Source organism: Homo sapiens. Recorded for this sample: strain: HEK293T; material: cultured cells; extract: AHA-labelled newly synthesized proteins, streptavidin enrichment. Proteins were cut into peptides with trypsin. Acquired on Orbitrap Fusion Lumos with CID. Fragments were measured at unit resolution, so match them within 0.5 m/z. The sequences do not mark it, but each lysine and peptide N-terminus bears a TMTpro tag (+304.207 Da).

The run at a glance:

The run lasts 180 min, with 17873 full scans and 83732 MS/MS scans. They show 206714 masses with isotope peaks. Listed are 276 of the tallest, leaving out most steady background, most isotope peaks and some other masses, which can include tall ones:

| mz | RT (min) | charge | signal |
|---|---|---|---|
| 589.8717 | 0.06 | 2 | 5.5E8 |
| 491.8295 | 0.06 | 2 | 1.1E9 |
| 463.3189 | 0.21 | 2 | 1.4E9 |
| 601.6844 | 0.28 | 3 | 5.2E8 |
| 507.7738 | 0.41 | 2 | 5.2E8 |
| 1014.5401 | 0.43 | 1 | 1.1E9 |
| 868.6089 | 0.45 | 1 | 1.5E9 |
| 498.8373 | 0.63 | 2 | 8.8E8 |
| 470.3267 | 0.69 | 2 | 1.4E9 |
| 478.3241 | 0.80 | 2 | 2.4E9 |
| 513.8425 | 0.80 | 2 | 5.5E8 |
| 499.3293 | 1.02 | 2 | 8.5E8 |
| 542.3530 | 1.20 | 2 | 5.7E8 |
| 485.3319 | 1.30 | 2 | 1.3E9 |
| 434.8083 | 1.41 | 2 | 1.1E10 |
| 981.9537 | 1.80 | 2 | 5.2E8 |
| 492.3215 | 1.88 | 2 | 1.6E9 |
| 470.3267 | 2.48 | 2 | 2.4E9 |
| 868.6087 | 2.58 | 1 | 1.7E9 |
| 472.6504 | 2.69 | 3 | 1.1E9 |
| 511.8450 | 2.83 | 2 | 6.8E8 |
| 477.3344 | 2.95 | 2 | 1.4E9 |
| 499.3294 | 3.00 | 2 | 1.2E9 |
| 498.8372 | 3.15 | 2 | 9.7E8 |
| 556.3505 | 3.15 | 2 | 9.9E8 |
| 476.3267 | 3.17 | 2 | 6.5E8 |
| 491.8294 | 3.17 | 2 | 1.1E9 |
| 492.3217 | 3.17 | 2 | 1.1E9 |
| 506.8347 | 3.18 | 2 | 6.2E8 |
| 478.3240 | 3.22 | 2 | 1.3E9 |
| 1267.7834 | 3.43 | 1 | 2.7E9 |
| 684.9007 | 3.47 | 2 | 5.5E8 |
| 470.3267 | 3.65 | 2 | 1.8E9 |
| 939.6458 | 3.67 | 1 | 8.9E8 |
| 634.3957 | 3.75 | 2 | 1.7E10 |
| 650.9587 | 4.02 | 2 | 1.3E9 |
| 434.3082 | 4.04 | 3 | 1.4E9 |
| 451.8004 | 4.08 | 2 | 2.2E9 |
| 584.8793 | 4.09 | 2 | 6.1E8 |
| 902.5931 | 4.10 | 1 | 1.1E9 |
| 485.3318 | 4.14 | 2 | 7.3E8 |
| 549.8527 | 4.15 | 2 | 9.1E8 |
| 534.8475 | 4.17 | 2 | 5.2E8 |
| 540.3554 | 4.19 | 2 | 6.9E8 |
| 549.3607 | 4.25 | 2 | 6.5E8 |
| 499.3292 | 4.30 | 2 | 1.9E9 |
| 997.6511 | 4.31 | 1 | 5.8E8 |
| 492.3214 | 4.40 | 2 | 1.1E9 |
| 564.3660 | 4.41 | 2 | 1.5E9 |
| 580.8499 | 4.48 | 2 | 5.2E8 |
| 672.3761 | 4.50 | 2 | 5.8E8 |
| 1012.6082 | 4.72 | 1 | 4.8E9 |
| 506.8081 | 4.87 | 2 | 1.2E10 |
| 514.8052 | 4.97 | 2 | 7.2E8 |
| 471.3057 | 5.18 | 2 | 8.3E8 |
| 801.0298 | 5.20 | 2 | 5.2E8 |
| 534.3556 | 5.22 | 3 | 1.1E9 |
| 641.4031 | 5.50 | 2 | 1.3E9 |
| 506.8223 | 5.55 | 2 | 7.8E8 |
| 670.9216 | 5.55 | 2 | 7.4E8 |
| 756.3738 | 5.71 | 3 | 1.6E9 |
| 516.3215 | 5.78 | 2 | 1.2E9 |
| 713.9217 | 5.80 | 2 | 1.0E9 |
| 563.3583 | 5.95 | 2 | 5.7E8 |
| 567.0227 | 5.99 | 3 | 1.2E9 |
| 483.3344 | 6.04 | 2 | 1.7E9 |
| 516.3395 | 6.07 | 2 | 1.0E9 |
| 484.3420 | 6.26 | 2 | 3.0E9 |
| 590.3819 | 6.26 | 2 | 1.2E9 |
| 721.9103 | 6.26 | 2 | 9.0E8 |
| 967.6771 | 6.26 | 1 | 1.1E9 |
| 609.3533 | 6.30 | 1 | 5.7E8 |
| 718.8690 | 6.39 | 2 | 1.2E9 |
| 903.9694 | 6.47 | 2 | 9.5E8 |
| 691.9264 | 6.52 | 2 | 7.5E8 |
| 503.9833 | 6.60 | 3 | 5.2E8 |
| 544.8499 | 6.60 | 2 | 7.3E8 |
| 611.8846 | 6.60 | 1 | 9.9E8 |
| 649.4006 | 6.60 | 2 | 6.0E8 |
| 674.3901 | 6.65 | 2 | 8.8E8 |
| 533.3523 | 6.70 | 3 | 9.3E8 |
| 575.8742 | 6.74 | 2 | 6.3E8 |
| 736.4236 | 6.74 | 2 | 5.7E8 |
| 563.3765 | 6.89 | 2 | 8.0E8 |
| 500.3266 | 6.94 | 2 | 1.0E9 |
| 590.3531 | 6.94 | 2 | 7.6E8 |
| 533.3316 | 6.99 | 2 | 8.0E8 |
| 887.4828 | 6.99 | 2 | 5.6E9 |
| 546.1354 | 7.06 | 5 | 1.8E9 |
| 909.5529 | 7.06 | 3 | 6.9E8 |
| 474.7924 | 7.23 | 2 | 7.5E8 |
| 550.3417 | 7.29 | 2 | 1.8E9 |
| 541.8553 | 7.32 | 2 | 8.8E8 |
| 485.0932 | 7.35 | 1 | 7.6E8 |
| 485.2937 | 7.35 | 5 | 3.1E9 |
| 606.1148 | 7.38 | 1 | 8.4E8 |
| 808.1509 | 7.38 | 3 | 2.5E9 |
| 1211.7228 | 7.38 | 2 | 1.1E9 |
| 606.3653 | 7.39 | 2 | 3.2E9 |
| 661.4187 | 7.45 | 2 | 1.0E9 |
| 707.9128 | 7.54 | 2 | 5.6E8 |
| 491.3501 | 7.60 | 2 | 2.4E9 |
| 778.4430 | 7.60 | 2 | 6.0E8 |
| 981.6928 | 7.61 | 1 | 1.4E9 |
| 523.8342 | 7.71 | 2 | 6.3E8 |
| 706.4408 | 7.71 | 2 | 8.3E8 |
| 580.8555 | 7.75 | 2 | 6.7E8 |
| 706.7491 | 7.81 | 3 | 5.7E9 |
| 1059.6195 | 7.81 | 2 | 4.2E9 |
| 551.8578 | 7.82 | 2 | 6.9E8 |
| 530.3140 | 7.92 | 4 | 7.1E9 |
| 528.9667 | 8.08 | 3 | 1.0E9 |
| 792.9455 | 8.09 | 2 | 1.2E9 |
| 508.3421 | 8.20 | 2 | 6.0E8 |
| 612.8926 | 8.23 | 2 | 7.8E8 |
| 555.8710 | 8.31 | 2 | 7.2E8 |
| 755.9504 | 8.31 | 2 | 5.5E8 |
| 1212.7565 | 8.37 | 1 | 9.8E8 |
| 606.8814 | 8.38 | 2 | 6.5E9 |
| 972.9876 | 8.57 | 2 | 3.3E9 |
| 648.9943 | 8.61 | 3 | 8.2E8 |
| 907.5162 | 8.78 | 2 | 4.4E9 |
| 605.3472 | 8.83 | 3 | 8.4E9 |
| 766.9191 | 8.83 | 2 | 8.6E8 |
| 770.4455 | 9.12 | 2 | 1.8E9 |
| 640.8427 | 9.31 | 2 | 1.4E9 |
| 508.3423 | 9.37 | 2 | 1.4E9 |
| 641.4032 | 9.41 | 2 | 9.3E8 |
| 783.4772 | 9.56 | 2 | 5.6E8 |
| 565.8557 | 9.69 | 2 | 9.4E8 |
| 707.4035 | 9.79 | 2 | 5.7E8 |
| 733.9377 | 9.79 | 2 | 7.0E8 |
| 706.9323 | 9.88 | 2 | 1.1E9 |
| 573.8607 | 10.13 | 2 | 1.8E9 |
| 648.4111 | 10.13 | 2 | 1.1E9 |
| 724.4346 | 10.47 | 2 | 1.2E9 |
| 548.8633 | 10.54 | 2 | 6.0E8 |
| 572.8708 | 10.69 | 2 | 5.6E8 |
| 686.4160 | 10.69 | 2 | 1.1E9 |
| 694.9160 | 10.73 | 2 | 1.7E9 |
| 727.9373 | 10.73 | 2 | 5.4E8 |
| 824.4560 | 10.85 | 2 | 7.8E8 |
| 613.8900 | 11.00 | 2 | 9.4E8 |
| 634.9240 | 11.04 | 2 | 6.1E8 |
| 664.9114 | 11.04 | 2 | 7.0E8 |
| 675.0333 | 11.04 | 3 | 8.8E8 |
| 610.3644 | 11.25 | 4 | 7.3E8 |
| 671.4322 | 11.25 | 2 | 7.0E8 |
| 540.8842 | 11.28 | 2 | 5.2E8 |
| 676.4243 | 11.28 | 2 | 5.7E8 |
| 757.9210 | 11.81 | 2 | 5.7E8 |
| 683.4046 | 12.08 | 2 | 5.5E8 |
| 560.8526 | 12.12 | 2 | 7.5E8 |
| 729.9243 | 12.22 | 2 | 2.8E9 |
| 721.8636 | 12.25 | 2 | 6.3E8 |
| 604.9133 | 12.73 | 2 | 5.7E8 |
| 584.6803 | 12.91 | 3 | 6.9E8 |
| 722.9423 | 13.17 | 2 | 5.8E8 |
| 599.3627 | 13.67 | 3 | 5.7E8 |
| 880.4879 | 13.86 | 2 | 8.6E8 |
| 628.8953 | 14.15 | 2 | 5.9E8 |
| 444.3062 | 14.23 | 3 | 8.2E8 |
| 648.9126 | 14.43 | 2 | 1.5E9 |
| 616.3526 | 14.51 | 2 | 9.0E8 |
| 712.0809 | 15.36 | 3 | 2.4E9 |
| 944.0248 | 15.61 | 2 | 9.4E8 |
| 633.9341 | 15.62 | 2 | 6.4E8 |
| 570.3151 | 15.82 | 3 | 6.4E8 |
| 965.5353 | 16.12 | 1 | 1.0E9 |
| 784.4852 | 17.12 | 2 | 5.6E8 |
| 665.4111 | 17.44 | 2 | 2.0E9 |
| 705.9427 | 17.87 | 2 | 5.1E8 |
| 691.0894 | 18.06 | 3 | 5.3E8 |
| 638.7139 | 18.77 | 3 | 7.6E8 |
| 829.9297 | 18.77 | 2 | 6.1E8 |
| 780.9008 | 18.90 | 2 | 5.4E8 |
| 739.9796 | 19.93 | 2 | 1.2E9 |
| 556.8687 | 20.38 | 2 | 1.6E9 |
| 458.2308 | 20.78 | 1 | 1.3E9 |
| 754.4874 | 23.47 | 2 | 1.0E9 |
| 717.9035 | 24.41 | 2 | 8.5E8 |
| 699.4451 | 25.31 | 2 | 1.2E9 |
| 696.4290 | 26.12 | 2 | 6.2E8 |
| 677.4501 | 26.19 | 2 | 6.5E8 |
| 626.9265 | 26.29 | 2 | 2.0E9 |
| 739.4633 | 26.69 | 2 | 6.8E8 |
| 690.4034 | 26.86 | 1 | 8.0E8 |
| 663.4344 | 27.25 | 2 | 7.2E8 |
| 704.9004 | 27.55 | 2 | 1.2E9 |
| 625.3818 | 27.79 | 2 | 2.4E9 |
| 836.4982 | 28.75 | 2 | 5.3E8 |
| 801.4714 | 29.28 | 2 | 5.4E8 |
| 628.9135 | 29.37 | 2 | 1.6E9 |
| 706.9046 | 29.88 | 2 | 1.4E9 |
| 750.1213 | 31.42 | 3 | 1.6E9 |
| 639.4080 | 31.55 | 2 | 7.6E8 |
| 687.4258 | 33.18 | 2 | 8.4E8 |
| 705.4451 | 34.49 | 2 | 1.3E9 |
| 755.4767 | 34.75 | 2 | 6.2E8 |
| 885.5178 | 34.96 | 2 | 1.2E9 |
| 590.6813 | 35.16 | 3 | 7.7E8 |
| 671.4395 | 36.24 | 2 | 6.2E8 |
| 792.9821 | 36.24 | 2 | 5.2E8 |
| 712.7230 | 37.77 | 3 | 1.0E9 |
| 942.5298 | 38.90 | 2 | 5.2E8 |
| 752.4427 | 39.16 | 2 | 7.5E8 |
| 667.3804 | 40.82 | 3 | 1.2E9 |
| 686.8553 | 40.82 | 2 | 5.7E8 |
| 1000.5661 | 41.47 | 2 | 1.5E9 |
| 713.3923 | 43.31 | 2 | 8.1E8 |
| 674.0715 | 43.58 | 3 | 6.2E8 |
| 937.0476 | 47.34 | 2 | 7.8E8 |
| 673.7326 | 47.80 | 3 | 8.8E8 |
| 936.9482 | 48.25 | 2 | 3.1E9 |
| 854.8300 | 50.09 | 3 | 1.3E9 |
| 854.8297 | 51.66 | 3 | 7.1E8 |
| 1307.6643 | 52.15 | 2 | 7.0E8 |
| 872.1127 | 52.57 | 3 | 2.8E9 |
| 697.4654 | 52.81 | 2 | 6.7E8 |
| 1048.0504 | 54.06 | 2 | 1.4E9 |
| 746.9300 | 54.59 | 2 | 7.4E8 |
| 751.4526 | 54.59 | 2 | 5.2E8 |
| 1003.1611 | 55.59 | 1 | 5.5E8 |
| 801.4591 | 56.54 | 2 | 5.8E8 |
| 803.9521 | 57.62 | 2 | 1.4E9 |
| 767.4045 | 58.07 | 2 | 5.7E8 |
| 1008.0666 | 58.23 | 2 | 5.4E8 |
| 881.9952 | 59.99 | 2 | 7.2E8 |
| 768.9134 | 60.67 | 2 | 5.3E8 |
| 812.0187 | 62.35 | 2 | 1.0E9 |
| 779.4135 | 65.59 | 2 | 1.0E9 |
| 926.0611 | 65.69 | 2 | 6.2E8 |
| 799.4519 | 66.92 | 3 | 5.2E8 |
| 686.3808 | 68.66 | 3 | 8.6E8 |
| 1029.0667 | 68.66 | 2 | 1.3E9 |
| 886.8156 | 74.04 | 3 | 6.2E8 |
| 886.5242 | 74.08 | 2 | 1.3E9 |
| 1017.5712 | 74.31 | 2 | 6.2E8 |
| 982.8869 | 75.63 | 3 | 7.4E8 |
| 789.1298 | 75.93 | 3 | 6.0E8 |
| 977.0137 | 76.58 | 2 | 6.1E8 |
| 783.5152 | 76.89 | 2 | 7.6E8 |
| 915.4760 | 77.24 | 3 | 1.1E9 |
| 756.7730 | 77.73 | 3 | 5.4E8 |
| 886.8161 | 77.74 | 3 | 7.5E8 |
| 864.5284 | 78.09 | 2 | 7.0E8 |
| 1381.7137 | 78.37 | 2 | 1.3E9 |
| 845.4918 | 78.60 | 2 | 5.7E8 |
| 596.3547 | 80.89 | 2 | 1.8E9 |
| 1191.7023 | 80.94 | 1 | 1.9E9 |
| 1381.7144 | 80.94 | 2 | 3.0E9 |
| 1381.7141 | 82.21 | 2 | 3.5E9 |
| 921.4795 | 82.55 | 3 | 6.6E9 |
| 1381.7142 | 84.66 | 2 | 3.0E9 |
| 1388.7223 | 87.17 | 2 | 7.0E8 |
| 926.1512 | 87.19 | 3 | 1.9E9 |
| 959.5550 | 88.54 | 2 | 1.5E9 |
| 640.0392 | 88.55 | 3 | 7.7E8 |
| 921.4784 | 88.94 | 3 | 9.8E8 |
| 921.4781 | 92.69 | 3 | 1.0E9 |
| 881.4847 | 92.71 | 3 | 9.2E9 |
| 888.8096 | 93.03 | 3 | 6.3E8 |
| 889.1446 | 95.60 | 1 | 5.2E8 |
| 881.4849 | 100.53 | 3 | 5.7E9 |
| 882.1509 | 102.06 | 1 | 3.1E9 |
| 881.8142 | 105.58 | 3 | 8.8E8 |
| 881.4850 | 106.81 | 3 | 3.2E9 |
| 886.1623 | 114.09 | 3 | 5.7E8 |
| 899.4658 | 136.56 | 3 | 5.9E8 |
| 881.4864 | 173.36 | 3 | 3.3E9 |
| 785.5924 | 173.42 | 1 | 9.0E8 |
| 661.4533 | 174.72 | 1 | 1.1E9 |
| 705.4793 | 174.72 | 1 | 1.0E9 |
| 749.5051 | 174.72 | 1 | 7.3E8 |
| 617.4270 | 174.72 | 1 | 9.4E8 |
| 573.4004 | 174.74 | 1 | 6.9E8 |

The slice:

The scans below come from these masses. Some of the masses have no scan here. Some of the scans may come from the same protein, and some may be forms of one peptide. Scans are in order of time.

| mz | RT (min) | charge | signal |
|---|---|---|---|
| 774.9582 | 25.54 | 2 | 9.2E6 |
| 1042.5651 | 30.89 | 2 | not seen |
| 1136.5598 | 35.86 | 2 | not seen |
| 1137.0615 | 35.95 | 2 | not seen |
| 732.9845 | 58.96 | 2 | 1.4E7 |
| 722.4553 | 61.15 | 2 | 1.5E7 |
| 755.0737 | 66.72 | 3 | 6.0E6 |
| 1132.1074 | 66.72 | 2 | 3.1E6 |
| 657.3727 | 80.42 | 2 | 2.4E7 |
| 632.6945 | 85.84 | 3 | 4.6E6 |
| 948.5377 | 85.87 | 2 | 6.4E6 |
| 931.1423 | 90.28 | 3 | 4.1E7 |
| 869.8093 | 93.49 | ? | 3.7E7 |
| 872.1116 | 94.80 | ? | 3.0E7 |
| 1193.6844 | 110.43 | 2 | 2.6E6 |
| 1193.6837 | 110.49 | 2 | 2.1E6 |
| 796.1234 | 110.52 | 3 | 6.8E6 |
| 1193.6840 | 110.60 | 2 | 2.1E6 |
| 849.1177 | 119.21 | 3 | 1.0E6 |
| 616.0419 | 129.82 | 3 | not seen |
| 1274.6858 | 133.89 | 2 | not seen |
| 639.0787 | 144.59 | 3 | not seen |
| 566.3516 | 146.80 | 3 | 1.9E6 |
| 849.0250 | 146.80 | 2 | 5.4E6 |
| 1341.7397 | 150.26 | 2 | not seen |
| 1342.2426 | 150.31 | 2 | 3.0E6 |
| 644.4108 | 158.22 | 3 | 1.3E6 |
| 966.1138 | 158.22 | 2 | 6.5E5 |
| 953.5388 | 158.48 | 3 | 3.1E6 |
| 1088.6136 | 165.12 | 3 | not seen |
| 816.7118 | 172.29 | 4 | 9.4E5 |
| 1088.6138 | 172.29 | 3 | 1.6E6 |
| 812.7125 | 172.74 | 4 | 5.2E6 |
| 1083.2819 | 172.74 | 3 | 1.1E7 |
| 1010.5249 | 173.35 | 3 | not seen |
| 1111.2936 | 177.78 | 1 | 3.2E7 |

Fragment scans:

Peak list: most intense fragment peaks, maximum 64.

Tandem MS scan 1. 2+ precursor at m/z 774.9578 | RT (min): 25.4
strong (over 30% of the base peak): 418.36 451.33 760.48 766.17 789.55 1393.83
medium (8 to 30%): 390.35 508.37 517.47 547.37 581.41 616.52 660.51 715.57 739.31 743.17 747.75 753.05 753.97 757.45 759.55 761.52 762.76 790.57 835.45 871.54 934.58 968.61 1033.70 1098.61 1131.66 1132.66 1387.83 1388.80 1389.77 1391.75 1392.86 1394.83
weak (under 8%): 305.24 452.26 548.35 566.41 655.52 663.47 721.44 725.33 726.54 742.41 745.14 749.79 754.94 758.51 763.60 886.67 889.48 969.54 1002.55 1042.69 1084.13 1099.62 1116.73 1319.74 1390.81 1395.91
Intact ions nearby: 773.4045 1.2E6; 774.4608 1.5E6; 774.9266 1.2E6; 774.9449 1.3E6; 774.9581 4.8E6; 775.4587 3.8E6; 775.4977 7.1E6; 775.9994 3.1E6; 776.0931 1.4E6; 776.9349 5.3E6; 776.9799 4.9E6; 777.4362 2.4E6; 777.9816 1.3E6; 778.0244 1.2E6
Best match: IELEPPDK
Confidence: 0.99
Other candidates: none in contention
Protein: HEAT repeat-containing protein 1 (HEATR1, Q9H583)
Peak annotations: a1 (390.35) | b1 (418.36) | y1 (451.33) | y1 isotope (452.26) | b2 (547.37) | y2 (566.41) | b3 (660.51) | y3 (663.47) | y4-H2O (742.41) | y4 (760.48) | y4 isotope (761.52) | prec-H2O++ (766.17) | b4 (789.55) | b4 isotope (790.57) | y5-H2O (871.54) | b5 (886.67) | y5 (889.48) | y6 (1002.55) | b7 (1098.61) | b7 isotope (1099.62) | y7 (1131.66) | y7 isotope (1132.66)

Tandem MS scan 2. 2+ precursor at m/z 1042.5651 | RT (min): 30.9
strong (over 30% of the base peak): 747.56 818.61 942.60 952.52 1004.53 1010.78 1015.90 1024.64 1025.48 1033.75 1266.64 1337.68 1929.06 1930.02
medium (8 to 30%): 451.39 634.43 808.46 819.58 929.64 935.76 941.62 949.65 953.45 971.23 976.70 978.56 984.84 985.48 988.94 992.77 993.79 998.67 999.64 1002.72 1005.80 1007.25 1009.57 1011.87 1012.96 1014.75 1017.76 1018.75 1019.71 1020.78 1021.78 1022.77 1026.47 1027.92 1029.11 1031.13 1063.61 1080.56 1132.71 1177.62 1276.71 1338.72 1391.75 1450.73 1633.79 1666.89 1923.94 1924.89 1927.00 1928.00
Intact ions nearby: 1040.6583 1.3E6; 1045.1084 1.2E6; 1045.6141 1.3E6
Best match: LSEIAWQGSGGNEK
Confidence: 0.99
Other candidates: none in contention
Protein: Intraflagellar transport protein 172 homolog (IFT172, Q9UG01)
Peak annotations: y1 (451.39) | b3 (634.43) | b4 (747.56) | y5 (808.46) | b5 (818.61) | b5 isotope (819.58) | y7 (952.52) | y7 isotope (953.45) | a6 (976.70) | b6 (1004.53) | prec-H2O++ (1033.75) | y8-NH3 (1063.61) | y8 (1080.56) | b7 (1132.71) | y9 (1266.64) | b9 (1276.71) | y10 (1337.68) | y10 isotope (1338.72) | y11 (1450.73) | b13 (1633.79) | y13 (1666.89)

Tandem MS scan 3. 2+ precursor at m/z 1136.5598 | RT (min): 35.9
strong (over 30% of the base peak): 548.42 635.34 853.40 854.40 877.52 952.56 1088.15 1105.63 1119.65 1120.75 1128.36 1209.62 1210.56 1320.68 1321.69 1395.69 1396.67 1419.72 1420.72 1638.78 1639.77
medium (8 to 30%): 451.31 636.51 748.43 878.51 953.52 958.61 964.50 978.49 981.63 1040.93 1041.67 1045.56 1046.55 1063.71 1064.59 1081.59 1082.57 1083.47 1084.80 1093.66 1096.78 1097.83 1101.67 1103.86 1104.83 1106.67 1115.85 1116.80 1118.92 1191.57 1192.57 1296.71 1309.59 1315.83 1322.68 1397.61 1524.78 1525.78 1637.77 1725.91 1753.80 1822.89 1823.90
Best match: SQDLESVQEVGGSYWQR
Confidence: 0.99
Other candidates: none in contention
Protein: HEAT repeat-containing protein 1 (HEATR1, Q9H583)
Peak annotations: b3 (635.34) | b3 isotope (636.51) | b4 (748.43) | y7 (853.40) | b5 (877.52) | y8 (952.56) | y8 isotope (953.52) | b6 (964.50) | b7-H2O (1045.56) | b7-NH3 (1046.55) | b7 (1063.71) | y9 (1081.59) | b8 or y10-H2O (1191.57) | y10-NH3 (1192.57) | y10 (1209.62) | b9 (1320.68) | b9 isotope (1321.69) | y12 (1395.69) | b10 (1419.72) | y13 (1524.78) | y14 (1637.77)

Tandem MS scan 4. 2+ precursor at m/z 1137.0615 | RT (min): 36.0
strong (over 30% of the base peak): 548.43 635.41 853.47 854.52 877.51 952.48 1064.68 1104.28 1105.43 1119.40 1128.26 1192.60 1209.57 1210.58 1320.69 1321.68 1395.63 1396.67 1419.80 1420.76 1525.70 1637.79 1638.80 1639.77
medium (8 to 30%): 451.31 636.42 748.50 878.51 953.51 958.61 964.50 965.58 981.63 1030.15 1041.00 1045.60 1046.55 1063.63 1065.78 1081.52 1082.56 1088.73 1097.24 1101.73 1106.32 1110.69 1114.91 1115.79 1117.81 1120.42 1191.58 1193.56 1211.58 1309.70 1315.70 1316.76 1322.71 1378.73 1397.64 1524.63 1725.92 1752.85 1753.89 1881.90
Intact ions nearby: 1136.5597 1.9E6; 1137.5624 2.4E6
Best match: SQDLESVQEVGGSYWQR at M+1
Confidence: 0.70
Other candidates: SQDLESVQ[+0.9840]EVGGSYWQR (0.15); SQDLESVQEVGGSYWQ[+0.9840]R (0.10)
A deamidated peptide is hard to tell from a heavier isotope of the unmodified one.
Protein: HEAT repeat-containing protein 1 (HEATR1, Q9H583)
Peak annotations, assuming the first: b3 (635.41) | b3 isotope (636.42) | b4 (748.50) | y7 (853.47) | b5 (877.51) | b5 isotope (878.51) | y8 (952.48) | y8 isotope (953.51) | b6 (964.50) | b6 isotope (965.58) | b7-H2O (1045.60) | b7-NH3 (1046.55) | b7 (1063.63) | y9 (1081.52) | b8 or y10-H2O (1191.58) | y10-NH3 (1192.60) | y10-NH3 isotope (1193.56) | y10 (1209.57) | b9 (1320.69) | y12-NH3 (1378.73) | y12 (1395.63) | b10 (1419.80) | y13 (1524.63) | y14 (1637.79) | y15 (1752.85)

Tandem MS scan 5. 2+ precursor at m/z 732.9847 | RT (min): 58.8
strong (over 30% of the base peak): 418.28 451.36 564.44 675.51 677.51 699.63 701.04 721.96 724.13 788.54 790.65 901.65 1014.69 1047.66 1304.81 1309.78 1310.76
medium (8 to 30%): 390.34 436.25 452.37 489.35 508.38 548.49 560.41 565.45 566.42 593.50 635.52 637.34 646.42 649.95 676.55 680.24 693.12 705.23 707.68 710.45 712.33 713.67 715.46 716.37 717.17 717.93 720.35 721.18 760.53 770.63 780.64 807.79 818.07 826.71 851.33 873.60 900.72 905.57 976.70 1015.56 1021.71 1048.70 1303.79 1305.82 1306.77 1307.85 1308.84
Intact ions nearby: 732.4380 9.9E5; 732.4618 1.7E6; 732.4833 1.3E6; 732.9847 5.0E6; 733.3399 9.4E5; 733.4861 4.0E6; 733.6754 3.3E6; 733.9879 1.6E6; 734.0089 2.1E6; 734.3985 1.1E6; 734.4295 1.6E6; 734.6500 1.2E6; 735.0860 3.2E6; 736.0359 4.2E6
Best match: IAADILIK
Confidence: 0.99
Other candidates: none in contention
Protein: HEAT repeat-containing protein 1 (HEATR1, Q9H583)
Peak annotations: a1 (390.34) | b1 (418.28) | y1 (451.36) | y1 isotope (452.37) | b2 (489.35) | b3 (560.41) | y2 (564.44) | y2 isotope (565.45) | b4 (675.51) | b4 isotope (676.55) | y3 (677.51) | prec-H2O++ (724.13) | a5 (760.53) | b5 (788.54) | y4 (790.65) | a6 (873.60) | b6 (901.65) | y5 (905.57) | y6 (976.70) | b7 (1014.69) | b7 isotope (1015.56) | y7 (1047.66) | y7 isotope (1048.70)

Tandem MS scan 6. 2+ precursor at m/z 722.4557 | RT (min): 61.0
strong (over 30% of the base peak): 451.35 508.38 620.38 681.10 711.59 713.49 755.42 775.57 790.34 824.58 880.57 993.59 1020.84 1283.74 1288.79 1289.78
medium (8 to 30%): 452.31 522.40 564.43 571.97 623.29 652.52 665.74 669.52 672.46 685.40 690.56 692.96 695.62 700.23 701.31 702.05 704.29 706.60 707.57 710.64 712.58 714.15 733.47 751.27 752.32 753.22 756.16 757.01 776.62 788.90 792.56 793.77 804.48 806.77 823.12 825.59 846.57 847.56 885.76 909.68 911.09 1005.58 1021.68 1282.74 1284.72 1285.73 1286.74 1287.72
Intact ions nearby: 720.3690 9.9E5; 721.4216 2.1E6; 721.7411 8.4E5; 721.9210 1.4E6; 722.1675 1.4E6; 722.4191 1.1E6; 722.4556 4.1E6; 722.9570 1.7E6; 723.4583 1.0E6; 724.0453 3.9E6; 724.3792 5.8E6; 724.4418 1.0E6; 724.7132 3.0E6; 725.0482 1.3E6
Best match: SLDIFIK
Confidence: 0.85
Other candidates: none in contention
Protein: HEAT repeat-containing protein 1 (HEATR1, Q9H583)
Peak annotations: y1 (451.35) | y1 isotope (452.31) | y2 (564.43) | b3 (620.38) | y3 (711.59) | y3 isotope (712.58) | prec-H2O++ (713.49) | b4 (733.47) | y4 (824.58) | y4 isotope (825.59) | b5 (880.57) | b6 (993.59)

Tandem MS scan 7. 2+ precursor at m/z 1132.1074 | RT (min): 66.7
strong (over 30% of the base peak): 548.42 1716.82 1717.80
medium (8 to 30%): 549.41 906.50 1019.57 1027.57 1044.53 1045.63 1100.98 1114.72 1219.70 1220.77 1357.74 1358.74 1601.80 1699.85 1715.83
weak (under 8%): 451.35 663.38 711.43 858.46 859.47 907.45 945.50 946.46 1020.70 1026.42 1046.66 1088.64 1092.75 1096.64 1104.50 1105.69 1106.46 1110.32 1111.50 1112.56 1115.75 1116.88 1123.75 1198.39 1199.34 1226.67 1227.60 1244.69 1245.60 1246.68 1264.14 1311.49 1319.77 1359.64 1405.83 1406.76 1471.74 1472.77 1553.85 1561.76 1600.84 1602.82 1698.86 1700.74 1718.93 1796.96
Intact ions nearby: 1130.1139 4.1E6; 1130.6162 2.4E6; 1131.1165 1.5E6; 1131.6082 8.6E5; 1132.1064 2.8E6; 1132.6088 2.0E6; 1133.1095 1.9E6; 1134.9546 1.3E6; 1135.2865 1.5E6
Best match: YNEFSVSLLNEDPK
Confidence: 0.99
Other candidates: none in contention
Protein: HEAT repeat-containing protein 1 (HEATR1, Q9H583)
Peak annotations: y1 (451.35) | y2 (548.42) | y2 isotope (549.41) | y3 (663.38) | b3 (711.43) | b4 (858.46) | y5 (906.50) | y5 isotope (907.45) | b5 (945.50) | y6 (1019.57) | y6 isotope (1020.70) | b6-NH3 (1027.57) | b6 (1044.53) | y7-H2O (1114.72) | y7-H2O isotope (1115.75) | y8 (1219.70) | b8-H2O (1226.67) | b8-NH3 (1227.60) | b8 (1244.69) | b9 (1357.74) | y10 (1405.83) | b10 (1471.74) | b11 (1600.84) | b12-NH3 (1698.86) | b12 (1715.83)

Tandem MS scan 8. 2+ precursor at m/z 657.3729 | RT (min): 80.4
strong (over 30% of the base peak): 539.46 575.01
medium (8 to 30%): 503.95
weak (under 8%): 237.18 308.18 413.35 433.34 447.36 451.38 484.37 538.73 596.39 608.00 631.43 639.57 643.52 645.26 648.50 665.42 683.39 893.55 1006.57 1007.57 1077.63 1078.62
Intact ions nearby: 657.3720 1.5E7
Best match: no reliable match

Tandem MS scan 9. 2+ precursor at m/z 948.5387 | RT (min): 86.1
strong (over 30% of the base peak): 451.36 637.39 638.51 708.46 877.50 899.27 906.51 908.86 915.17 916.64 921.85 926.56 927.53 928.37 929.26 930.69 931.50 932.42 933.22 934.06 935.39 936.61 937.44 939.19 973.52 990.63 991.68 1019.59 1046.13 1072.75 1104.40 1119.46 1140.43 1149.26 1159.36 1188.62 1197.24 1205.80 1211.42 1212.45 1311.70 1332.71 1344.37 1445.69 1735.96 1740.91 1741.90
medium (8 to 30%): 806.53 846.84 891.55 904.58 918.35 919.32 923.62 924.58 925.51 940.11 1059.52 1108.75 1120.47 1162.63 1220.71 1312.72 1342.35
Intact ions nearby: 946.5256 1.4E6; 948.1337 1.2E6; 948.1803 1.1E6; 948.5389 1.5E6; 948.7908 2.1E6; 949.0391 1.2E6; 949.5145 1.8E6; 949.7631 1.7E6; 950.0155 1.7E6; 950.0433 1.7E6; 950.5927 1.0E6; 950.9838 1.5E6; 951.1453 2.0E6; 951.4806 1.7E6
Best match: GWEEALENVIK
Confidence: 0.99
Other candidates: none in contention
Protein: HEAT repeat-containing protein 1 (HEATR1, Q9H583)
Peak annotations: y1 (451.36) | b4 (806.53) | b5 (877.50) | y5 (906.51) | prec-H2O++ (939.19) | b6 (990.63) | y6 (1019.59) | b7 (1119.46) | b7 isotope (1120.47) | b9 (1332.71) | b10 (1445.69)

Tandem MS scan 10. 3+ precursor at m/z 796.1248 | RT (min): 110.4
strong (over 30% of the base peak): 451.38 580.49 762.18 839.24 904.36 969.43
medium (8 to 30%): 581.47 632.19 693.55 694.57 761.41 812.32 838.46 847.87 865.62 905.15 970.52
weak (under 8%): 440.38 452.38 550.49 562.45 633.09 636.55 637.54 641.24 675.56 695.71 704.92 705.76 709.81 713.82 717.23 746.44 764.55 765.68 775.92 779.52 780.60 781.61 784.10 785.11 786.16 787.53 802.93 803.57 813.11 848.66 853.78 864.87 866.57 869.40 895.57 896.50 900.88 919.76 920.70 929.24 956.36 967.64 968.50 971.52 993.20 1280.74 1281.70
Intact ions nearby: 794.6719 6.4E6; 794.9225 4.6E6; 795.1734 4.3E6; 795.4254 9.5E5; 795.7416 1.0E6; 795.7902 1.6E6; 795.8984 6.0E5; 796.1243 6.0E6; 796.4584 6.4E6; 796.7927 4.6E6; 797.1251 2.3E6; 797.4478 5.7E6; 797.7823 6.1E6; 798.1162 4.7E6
Best match: ELYAGMPTIQITALEK
Confidence: 0.99
Other candidates: none in contention
Protein: HEAT repeat-containing protein 1 (HEATR1, Q9H583)
Peak annotations: y1 (451.38) | y1 isotope (452.38) | y2-H2O (562.45) | y2 (580.49) | y2 isotope (581.47) | b9-H2O++ (632.19) | y3-H2O (675.56) | y3 (693.55) | y3 isotope (694.57) | b10++ (704.92) | b11++ (761.41) | y4 (764.55) | b4 (781.61) | b12++ (812.32) | b5 (838.46) | y13++ (839.24) | b13++ (847.87) | y5 (865.62) | b14++ (904.36) | b6 (969.43) | b6 isotope (970.52) | b9 (1280.74)

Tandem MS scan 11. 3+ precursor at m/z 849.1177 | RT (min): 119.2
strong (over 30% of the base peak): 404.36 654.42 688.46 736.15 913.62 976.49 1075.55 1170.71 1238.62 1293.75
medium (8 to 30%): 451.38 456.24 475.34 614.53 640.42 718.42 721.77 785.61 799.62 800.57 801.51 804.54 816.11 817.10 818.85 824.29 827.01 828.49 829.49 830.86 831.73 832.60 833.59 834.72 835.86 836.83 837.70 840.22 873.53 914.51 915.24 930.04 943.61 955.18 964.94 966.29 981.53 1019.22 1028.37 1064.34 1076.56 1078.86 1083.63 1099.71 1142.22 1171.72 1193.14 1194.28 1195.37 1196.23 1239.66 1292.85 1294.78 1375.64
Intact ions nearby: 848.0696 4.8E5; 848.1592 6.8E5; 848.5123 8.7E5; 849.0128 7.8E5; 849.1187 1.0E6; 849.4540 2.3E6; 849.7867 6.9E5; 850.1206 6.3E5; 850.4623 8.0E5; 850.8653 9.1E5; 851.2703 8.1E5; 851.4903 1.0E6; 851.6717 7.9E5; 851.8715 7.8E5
Best match: GIPVELWAHYVEELNSTQR
Confidence: 0.99
Other candidates: none in contention
Protein: HEAT repeat-containing protein 1 (HEATR1, Q9H583)
Peak annotations: y3 (404.36) | b2 (475.34) | b9++ (654.42) | y11++ (688.46) | y6 (718.42) | b10++ (736.15) | b11++ (785.61) | b5 (800.57) | b5 isotope (801.51) | y7-H2O (829.49) | y14++ (873.53) | b6 (913.62) | y8 (976.49) | b15-H2O++ (1019.22) | b15++ (1028.37) | y9 (1075.55) | y9 isotope (1076.56) | b7 (1099.71) | b8 (1170.71) | b8 isotope (1171.72) | y10 (1238.62) | y10 isotope (1239.66) | y11 (1375.64)

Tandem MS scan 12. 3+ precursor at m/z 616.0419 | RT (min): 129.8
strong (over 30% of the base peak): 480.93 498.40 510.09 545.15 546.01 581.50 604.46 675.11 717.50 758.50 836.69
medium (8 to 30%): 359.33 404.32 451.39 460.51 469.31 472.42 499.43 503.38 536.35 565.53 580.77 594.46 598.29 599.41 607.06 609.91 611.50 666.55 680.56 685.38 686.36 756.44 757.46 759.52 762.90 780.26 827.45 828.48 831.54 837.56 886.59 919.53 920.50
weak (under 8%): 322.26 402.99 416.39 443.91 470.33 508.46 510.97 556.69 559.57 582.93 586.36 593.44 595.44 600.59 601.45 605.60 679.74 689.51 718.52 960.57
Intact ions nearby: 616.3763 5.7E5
Best match: VSLLNEQFLPLIR
Confidence: 0.99
Other candidates: none in contention
Protein: HEAT repeat-containing protein 1 (HEATR1, Q9H583)
Peak annotations: b1 (404.32) | y7++ (443.91) | b6++ (480.93) | y4 (498.40) | y4 isotope (499.43) | y8++ (508.46) | b7++ (545.15) | y9++ (565.53) | b3-H2O (586.36) | y5-H2O (593.44) | y5-NH3 (594.46) | b3 (604.46) | b3 isotope (605.60) | y5 (611.50) | b9++ (675.11) | a4 (689.51) | b4 (717.50) | b4 isotope (718.52) | y6 (758.50) | y6 isotope (759.52) | b11++ (780.26) | b5 (831.54) | b12++ (836.69) | y7 (886.59) | b6 (960.57)

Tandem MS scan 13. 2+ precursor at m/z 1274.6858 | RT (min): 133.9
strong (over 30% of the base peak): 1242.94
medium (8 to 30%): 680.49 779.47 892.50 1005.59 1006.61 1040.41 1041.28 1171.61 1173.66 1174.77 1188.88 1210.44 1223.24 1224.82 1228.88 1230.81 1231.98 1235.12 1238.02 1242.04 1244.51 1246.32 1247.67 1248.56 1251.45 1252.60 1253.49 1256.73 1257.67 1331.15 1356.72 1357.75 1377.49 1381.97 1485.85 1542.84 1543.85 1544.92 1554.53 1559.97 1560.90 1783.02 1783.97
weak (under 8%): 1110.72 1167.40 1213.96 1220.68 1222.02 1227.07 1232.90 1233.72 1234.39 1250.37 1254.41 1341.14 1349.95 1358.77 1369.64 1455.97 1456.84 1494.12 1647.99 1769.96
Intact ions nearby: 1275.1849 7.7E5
Best match: MVEDLISVGEEESFNLK at M+1
Confidence: 0.75
Other candidates: MVEDLISVGEEESFN[+0.9840]LK (0.15)
A deamidated peptide is hard to tell from a heavier isotope of the unmodified one.
Protein: HEAT repeat-containing protein 1 (HEATR1, Q9H583)
Peak annotations, assuming the first: b4 (779.47) | b5 (892.50) | b6 (1005.59) | b6 isotope (1006.61) | b8-H2O (1173.66) | b8-H2O isotope (1174.77) | a9 (1220.68) | y9 (1356.72) | y10 (1455.97) | y10 isotope (1456.84) | y11 (1542.84)

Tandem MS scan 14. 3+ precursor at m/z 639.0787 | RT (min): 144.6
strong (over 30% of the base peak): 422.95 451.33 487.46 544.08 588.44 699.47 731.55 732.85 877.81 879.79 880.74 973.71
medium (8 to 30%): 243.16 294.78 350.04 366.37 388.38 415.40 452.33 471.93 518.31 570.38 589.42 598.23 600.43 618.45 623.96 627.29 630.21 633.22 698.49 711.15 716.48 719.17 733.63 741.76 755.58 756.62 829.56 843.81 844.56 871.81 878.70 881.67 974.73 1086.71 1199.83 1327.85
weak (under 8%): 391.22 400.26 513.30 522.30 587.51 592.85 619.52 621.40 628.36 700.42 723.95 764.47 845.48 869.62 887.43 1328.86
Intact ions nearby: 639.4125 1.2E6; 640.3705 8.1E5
Best match: VTLILELLQHK
Confidence: 0.99
Other candidates: none in contention
Protein: HEAT repeat-containing protein 1 (HEATR1, Q9H583)
Peak annotations: y2++ (294.78) | b4++ (366.37) | y4++ (415.40) | b5++ (422.95) | y1 (451.33) | y1 isotope (452.33) | y5++ (471.93) | b6++ (487.46) | b7++ (544.08) | y2-H2O (570.38) | y2 (588.44) | y2 isotope (589.42) | y7++ (592.85) | b3-H2O or b8++ (600.43) | b3 (618.45) | b3 isotope (619.52) | prec-H2O+++ (633.22) | y3-H2O (698.49) | y3-NH3 (699.47) | y3-NH3 isotope (700.42) | y3 (716.48) | b10-H2O++ (723.95) | b4 (731.55) | b10++ (732.85) | y10++ (756.62) | y4 (829.56) | b5 (844.56) | b5 isotope (845.48) | b6 (973.71) | b6 isotope (974.73) | b7 (1086.71) | b8 (1199.83) | b9 (1327.85) | b9 isotope (1328.86)

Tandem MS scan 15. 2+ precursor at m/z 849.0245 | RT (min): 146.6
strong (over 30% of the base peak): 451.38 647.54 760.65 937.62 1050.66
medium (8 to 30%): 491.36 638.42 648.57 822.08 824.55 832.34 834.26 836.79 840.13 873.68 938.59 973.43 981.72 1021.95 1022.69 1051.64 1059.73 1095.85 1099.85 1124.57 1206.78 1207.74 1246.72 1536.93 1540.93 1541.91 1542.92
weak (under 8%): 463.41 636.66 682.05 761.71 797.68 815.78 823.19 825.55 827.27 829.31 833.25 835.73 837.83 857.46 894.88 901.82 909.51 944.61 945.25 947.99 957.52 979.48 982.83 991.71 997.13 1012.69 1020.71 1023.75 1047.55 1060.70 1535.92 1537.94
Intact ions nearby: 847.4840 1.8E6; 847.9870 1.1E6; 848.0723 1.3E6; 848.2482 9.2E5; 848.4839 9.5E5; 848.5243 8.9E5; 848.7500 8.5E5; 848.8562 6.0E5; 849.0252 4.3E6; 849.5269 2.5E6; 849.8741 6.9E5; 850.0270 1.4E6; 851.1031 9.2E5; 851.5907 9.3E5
Best match: WFWLLPVK
Confidence: 0.99
Other candidates: none in contention
Protein: HEAT repeat-containing protein 1 (HEATR1, Q9H583)
Peak annotations: y1 (451.38) | a1 (463.41) | b1 (491.36) | b2 (638.42) | y3 (647.54) | y3 isotope (648.57) | y4 (760.65) | y4 isotope (761.71) | b3 (824.55) | b3 isotope (825.55) | prec-H2O++ (840.13) | y5 (873.68) | a4 (909.51) | b4 (937.62) | b4 isotope (938.59) | a5 (1022.69) | b5 (1050.66) | b5 isotope (1051.64) | y6 (1059.73) | y6 isotope (1060.70) | y7 (1206.78) | y7 isotope (1207.74) | b7 (1246.72)

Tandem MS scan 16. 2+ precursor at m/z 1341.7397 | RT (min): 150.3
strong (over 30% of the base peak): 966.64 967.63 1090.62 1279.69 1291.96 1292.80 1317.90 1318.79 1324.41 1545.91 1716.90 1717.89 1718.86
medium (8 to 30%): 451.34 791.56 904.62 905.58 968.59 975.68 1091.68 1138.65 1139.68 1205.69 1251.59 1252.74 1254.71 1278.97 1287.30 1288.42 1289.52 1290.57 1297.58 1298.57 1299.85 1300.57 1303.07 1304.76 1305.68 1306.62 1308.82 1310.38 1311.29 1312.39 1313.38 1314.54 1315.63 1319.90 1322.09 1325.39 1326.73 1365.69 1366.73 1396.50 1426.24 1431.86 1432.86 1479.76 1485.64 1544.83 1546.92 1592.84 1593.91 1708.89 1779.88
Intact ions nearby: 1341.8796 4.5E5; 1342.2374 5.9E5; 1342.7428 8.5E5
Best match: MIELLADNINLGDPSSMLK
Confidence: 0.99
Other candidates: none in contention
Protein: HEAT repeat-containing protein 1 (HEATR1, Q9H583)
Peak annotations: y1 (451.34) | b4 (791.56) | b5 (904.62) | y6 (966.64) | y6 isotope (967.63) | b6 (975.68) | b7 (1090.62) | b7 isotope (1091.68) | y8 (1138.65) | y9 (1251.59) | y9 isotope (1252.74) | b9 (1317.90) | y10 (1365.69) | b10 (1431.86) | b11 (1544.83) | y12 (1592.84) | b13 (1716.90)

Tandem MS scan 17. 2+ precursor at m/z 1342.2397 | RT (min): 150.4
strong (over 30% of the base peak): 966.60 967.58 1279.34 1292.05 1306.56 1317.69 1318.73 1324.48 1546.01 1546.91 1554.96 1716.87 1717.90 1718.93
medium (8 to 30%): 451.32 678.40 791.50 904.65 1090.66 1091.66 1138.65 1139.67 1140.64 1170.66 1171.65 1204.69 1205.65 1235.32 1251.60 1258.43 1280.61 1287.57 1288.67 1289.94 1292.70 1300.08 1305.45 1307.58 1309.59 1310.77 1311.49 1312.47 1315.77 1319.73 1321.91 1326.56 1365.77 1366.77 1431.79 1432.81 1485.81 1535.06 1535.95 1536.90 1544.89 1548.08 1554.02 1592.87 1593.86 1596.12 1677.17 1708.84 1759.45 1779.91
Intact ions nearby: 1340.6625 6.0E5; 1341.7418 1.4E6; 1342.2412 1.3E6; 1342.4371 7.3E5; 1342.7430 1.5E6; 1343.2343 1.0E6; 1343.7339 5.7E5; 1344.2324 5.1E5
Best match: MIELLADNINLGDPSSMLK at M+1
Confidence: 0.60
Other candidates: MIELLADN[+0.9840]INLGDPSSMLK (0.20); MIELLADNIN[+0.9840]LGDPSSMLK (0.15)
A deamidated peptide is hard to tell from a heavier isotope of the unmodified one.
Protein: HEAT repeat-containing protein 1 (HEATR1, Q9H583)
Peak annotations, assuming the first: y1 (451.32) | b3 (678.40) | b4 (791.50) | b5 (904.65) | y6 (966.60) | y6 isotope (967.58) | b7 (1090.66) | b7 isotope (1091.66) | y8 (1138.65) | b8 (1204.69) | y9 (1251.60) | b9 (1317.69) | b9 isotope (1318.73) | y10 (1365.77) | y10 isotope (1366.77) | b10 (1431.79) | b11 (1544.89) | y12 (1592.87) | b13 (1716.87)

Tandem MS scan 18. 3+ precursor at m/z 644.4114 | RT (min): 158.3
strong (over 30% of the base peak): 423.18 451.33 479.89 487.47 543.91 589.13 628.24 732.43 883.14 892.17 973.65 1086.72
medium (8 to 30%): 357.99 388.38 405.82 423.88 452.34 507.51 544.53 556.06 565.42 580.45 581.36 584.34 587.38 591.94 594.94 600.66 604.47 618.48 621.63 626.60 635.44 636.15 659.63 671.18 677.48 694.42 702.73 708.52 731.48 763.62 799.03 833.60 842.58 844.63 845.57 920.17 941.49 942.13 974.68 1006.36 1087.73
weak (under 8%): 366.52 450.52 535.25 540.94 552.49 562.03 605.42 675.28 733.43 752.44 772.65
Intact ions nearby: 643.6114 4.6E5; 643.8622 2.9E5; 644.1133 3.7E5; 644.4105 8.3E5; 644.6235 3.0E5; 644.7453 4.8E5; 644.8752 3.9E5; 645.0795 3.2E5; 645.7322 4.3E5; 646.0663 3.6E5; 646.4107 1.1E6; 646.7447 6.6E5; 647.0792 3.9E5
Against scan 14, this peptide measures about 16.00 Da heavier. The peaks in common include scan 14's b3, b4, b5, b6, b6++, b7, b7++ and y1. Shifted by that mass, divided by the ion's charge: scan 14's y2 to 604.47, y3 to 732.43, y4 to 845.57, y5++ to 479.89.
Best match: VTLILELLQH[+15.9949]K
Confidence: 0.90
Other candidates: none in contention
Protein: HEAT repeat-containing protein 1 (HEATR1, Q9H583)
Peak annotations: b5++ or y4++ (423.18) | y1 (451.33) | y1 isotope (452.34) | y5++ (479.89) | b6++ (487.47) | b7++ (543.91) | y6++ (544.53) | y2-NH3 (587.38) | y2 (604.47) | y2 isotope (605.42) | b3 (618.48) | b4 (731.48) | y3 (732.43) | y3 isotope (733.43) | b5 (844.63) | y4 (845.57) | b6 (973.65) | b6 isotope (974.68) | b7 (1086.72)

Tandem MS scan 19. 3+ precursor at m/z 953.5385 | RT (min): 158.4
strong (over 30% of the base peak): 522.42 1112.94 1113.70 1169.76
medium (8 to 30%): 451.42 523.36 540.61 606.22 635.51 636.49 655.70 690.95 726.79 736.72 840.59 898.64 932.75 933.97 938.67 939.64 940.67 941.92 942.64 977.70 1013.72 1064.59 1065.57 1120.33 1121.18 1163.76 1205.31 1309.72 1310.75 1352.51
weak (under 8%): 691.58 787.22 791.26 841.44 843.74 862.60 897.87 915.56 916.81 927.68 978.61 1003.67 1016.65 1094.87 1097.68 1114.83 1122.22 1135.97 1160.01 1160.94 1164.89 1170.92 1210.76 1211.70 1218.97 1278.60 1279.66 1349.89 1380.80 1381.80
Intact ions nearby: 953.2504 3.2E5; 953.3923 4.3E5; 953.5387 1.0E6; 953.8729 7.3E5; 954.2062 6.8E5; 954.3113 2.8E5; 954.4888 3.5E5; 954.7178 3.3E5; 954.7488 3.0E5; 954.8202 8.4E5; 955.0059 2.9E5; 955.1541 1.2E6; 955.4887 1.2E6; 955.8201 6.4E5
Best match: YASTIVSALVAAEDVSDNIIAK
Confidence: 0.99
Other candidates: none in contention
Protein: HEAT repeat-containing protein 1 (HEATR1, Q9H583)
Peak annotations: y1 (451.42) | y2 (522.42) | y2 isotope (523.36) | y3 (635.51) | y3 isotope (636.49) | b11++ (690.95) | b12++ (726.79) | b5 (840.59) | b5 isotope (841.44) | y5 (862.60) | b16-H2O++ (932.75) | b16++ (941.92) | y6 (977.70) | y6 isotope (978.61) | y7 (1064.59) | y7 isotope (1065.57) | b8 (1097.68) | b19++ (1112.94) | y8 (1163.76) | y8 isotope (1164.89) | b9 (1210.76) | b9 isotope (1211.70) | b10 (1309.72) | b11 (1380.80) | b11 isotope (1381.80)

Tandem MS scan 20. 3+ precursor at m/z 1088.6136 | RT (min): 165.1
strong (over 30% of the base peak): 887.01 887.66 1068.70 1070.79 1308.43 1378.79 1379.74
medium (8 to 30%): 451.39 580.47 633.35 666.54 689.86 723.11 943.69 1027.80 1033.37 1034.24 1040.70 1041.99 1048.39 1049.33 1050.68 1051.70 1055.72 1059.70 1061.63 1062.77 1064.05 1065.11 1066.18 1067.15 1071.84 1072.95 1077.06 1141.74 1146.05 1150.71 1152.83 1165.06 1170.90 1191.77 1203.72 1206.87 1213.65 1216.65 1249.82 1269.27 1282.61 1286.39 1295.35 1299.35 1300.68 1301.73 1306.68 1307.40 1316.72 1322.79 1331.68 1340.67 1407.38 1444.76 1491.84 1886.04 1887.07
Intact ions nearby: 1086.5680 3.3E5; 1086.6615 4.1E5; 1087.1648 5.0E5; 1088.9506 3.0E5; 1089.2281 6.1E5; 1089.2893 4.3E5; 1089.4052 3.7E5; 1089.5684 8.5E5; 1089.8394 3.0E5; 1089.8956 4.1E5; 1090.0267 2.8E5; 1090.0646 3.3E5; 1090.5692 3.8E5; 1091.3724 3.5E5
Best match: VLQGVNGEMVLSQLLPM[+15.9949]AEQLLEK
Confidence: 0.90
Other candidates: none in contention
Protein: HEAT repeat-containing protein 1 (HEATR1, Q9H583)
Peak annotations: y1 (451.39) | y2 (580.47) | b14++ (887.01) | b15++ (943.69) | b21++ (1286.39) | b10 (1331.68) | y9 (1378.79) | y9 isotope (1379.74) | b23++ (1407.38) | b11 (1444.76) | y10 (1491.84) | b15 (1886.04) | b15 isotope (1887.07)

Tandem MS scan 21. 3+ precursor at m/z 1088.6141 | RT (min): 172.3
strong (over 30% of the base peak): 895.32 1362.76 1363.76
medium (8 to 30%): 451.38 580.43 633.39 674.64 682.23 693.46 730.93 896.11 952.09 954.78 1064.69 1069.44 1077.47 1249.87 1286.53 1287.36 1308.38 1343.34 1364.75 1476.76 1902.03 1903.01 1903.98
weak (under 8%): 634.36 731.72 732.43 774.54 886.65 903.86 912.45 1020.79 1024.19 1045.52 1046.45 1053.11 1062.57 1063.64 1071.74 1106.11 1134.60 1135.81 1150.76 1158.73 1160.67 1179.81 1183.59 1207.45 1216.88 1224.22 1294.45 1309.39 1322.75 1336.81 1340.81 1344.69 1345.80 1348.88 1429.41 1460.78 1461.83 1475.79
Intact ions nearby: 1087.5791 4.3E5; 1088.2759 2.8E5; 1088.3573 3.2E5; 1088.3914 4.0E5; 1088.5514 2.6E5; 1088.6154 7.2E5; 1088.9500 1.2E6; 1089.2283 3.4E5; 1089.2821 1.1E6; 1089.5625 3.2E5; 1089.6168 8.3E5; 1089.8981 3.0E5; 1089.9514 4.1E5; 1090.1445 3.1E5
Same precursor as scan 20, but 7 min later. A modification may sit on another residue here, which would move the fragments between the two sites. Shared peaks include scan 20's b21++, y1 and y2.
Best match: VLQGVNGEM[+15.9949]VLSQLLPMAEQLLEK
Confidence: 0.90
Other candidates: none in contention
Protein: HEAT repeat-containing protein 1 (HEATR1, Q9H583)
Peak annotations: y1 (451.38) | y2 (580.43) | y8++ (633.39) | y9++ (682.23) | y3 (693.46) | b11++ (730.93) | b12++ (774.54) | b14++ (895.32) | y6 (1063.64) | y7 (1134.60) | b21++ (1286.53) | y9-H2O (1344.69) | y9 (1362.76) | y9 isotope (1363.76) | b11 (1460.78) | y10 (1475.79) | b15 (1902.03) | b15 isotope (1903.01)

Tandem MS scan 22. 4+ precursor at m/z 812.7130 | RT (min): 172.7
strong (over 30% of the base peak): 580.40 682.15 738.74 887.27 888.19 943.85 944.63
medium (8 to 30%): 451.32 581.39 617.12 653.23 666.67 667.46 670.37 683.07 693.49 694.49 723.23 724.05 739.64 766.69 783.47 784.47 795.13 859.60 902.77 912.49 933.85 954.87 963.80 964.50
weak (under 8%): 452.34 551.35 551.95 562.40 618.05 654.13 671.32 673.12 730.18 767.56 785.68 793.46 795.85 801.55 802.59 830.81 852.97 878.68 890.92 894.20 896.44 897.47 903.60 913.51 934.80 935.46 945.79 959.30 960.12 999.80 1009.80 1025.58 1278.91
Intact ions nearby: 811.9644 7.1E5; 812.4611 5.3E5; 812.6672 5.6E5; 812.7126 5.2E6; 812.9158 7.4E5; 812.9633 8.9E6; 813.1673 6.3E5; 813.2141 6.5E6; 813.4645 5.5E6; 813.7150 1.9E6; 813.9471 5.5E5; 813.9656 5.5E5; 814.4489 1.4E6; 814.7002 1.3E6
Relative to scan 20, this peptide measures about 16.00 Da lighter. The peaks in common include scan 20's b14++, b15++, y1 and y2.
Best match: VLQGVNGEMVLSQLLPMAEQLLEK
Confidence: 0.90
Other candidates: none in contention
Protein: HEAT repeat-containing protein 1 (HEATR1, Q9H583)
Peak annotations: y1 (451.32) | y1 isotope (452.34) | y2-H2O (562.40) | y2 (580.40) | y2 isotope (581.39) | y9++ (682.15) | y3 (693.49) | y3 isotope (694.49) | y10++ (738.74) | b12++ (766.69) | b5-H2O (783.47) | y11++ (795.13) | b5 (801.55) | b14++ (887.27) | y13++ (902.77) | b15++ (943.85) | y14++ (959.30)

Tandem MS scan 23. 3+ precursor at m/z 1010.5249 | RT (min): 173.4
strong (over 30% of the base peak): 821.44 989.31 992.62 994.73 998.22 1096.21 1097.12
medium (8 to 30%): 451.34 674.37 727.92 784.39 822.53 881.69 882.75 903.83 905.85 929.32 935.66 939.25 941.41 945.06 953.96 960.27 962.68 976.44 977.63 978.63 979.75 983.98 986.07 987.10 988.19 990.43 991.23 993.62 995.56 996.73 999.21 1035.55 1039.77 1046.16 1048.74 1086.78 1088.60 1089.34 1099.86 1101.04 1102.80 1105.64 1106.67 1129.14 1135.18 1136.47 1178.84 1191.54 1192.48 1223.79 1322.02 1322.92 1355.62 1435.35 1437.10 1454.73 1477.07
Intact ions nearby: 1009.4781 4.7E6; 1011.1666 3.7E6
Best match: AEEITSDAAYVIQDLATLFEELQR
Confidence: 0.90
Other candidates: none in contention
Protein: HEAT repeat-containing protein 1 (HEATR1, Q9H583)
Peak annotations: y5 (674.37) | b12++ (784.39) | y6 (821.44) | y6 isotope (822.53) | b6 (935.66) | b15++ (962.68) | b16-H2O++ (989.31) | b16++ (998.22) | y8 (1035.55) | y9-H2O (1088.60) | b18-H2O++ (1096.21) | b19++ (1178.84) | b9 (1192.48) | b10 (1355.62) | b11 (1454.73)

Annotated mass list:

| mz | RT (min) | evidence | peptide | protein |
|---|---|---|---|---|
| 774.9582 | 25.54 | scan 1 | IELEPPDK | HEATR1 |
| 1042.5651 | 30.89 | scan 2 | LSEIAWQGSGGNEK | IFT172 |
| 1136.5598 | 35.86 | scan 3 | SQDLESVQEVGGSYWQR | HEATR1 |
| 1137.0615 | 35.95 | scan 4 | SQDLESVQEVGGSYWQR at M+1 (uncertain) | HEATR1 |
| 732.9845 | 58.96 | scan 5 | IAADILIK | HEATR1 |
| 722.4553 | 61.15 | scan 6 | SLDIFIK | HEATR1 |
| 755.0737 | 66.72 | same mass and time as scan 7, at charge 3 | YNEFSVSLLNEDPK | HEATR1 |
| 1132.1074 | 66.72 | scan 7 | YNEFSVSLLNEDPK | HEATR1 |
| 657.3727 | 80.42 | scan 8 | unlabelled | - |
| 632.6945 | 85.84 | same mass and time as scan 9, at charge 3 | GWEEALENVIK | HEATR1 |
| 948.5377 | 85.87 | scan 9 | GWEEALENVIK | HEATR1 |
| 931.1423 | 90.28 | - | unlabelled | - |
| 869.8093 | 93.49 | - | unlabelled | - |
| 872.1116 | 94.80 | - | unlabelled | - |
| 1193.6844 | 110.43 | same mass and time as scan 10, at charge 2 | ELYAGMPTIQITALEK | HEATR1 |
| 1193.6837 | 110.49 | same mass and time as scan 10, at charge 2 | ELYAGMPTIQITALEK | HEATR1 |
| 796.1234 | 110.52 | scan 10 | ELYAGMPTIQITALEK | HEATR1 |
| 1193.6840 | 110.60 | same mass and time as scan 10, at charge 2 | ELYAGMPTIQITALEK | HEATR1 |
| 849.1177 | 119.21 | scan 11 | GIPVELWAHYVEELNSTQR | HEATR1 |
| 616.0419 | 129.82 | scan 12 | VSLLNEQFLPLIR | HEATR1 |
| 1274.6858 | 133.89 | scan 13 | MVEDLISVGEEESFNLK at M+1 (uncertain) | HEATR1 |
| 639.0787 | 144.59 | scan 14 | VTLILELLQHK | HEATR1 |
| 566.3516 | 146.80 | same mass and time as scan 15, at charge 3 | WFWLLPVK | HEATR1 |
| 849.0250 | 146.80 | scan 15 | WFWLLPVK | HEATR1 |
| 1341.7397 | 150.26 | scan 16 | MIELLADNINLGDPSSMLK | HEATR1 |
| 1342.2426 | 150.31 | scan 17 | MIELLADNINLGDPSSMLK at M+1 (uncertain) | HEATR1 |
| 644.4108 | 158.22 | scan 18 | VTLILELLQH[+15.9949]K | HEATR1 |
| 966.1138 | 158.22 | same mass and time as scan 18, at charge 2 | VTLILELLQH[+15.9949]K | HEATR1 |
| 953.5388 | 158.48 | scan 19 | YASTIVSALVAAEDVSDNIIAK | HEATR1 |
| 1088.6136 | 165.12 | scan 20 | VLQGVNGEMVLSQLLPM[+15.9949]AEQLLEK | HEATR1 |
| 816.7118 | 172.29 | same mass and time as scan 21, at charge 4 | VLQGVNGEM[+15.9949]VLSQLLPMAEQLLEK | HEATR1 |
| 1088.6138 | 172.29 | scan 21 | VLQGVNGEM[+15.9949]VLSQLLPMAEQLLEK | HEATR1 |
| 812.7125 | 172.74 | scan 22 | VLQGVNGEMVLSQLLPMAEQLLEK | HEATR1 |
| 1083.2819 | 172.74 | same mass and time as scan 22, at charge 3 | VLQGVNGEMVLSQLLPMAEQLLEK | HEATR1 |
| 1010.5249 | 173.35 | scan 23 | AEEITSDAAYVIQDLATLFEELQR | HEATR1 |
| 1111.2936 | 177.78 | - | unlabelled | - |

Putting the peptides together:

- Scans 1, 3, 4, 5, 6, 7, 9, 10, 11, 12, 13, 14, 15, 16, 17, 18, 19, 20, 21, 22 and 23: 16 peptides of HEAT repeat-containing protein 1 (HEATR1, Q9H583). These scans cover residues 160-167, 220-241, 418-430, 578-585, 639-649, 664-699, 762-780, 963-986, 1021-1044, 1067-1087, 1094-1109, 1163-1170 and 1190-1217 of its 2144 residues.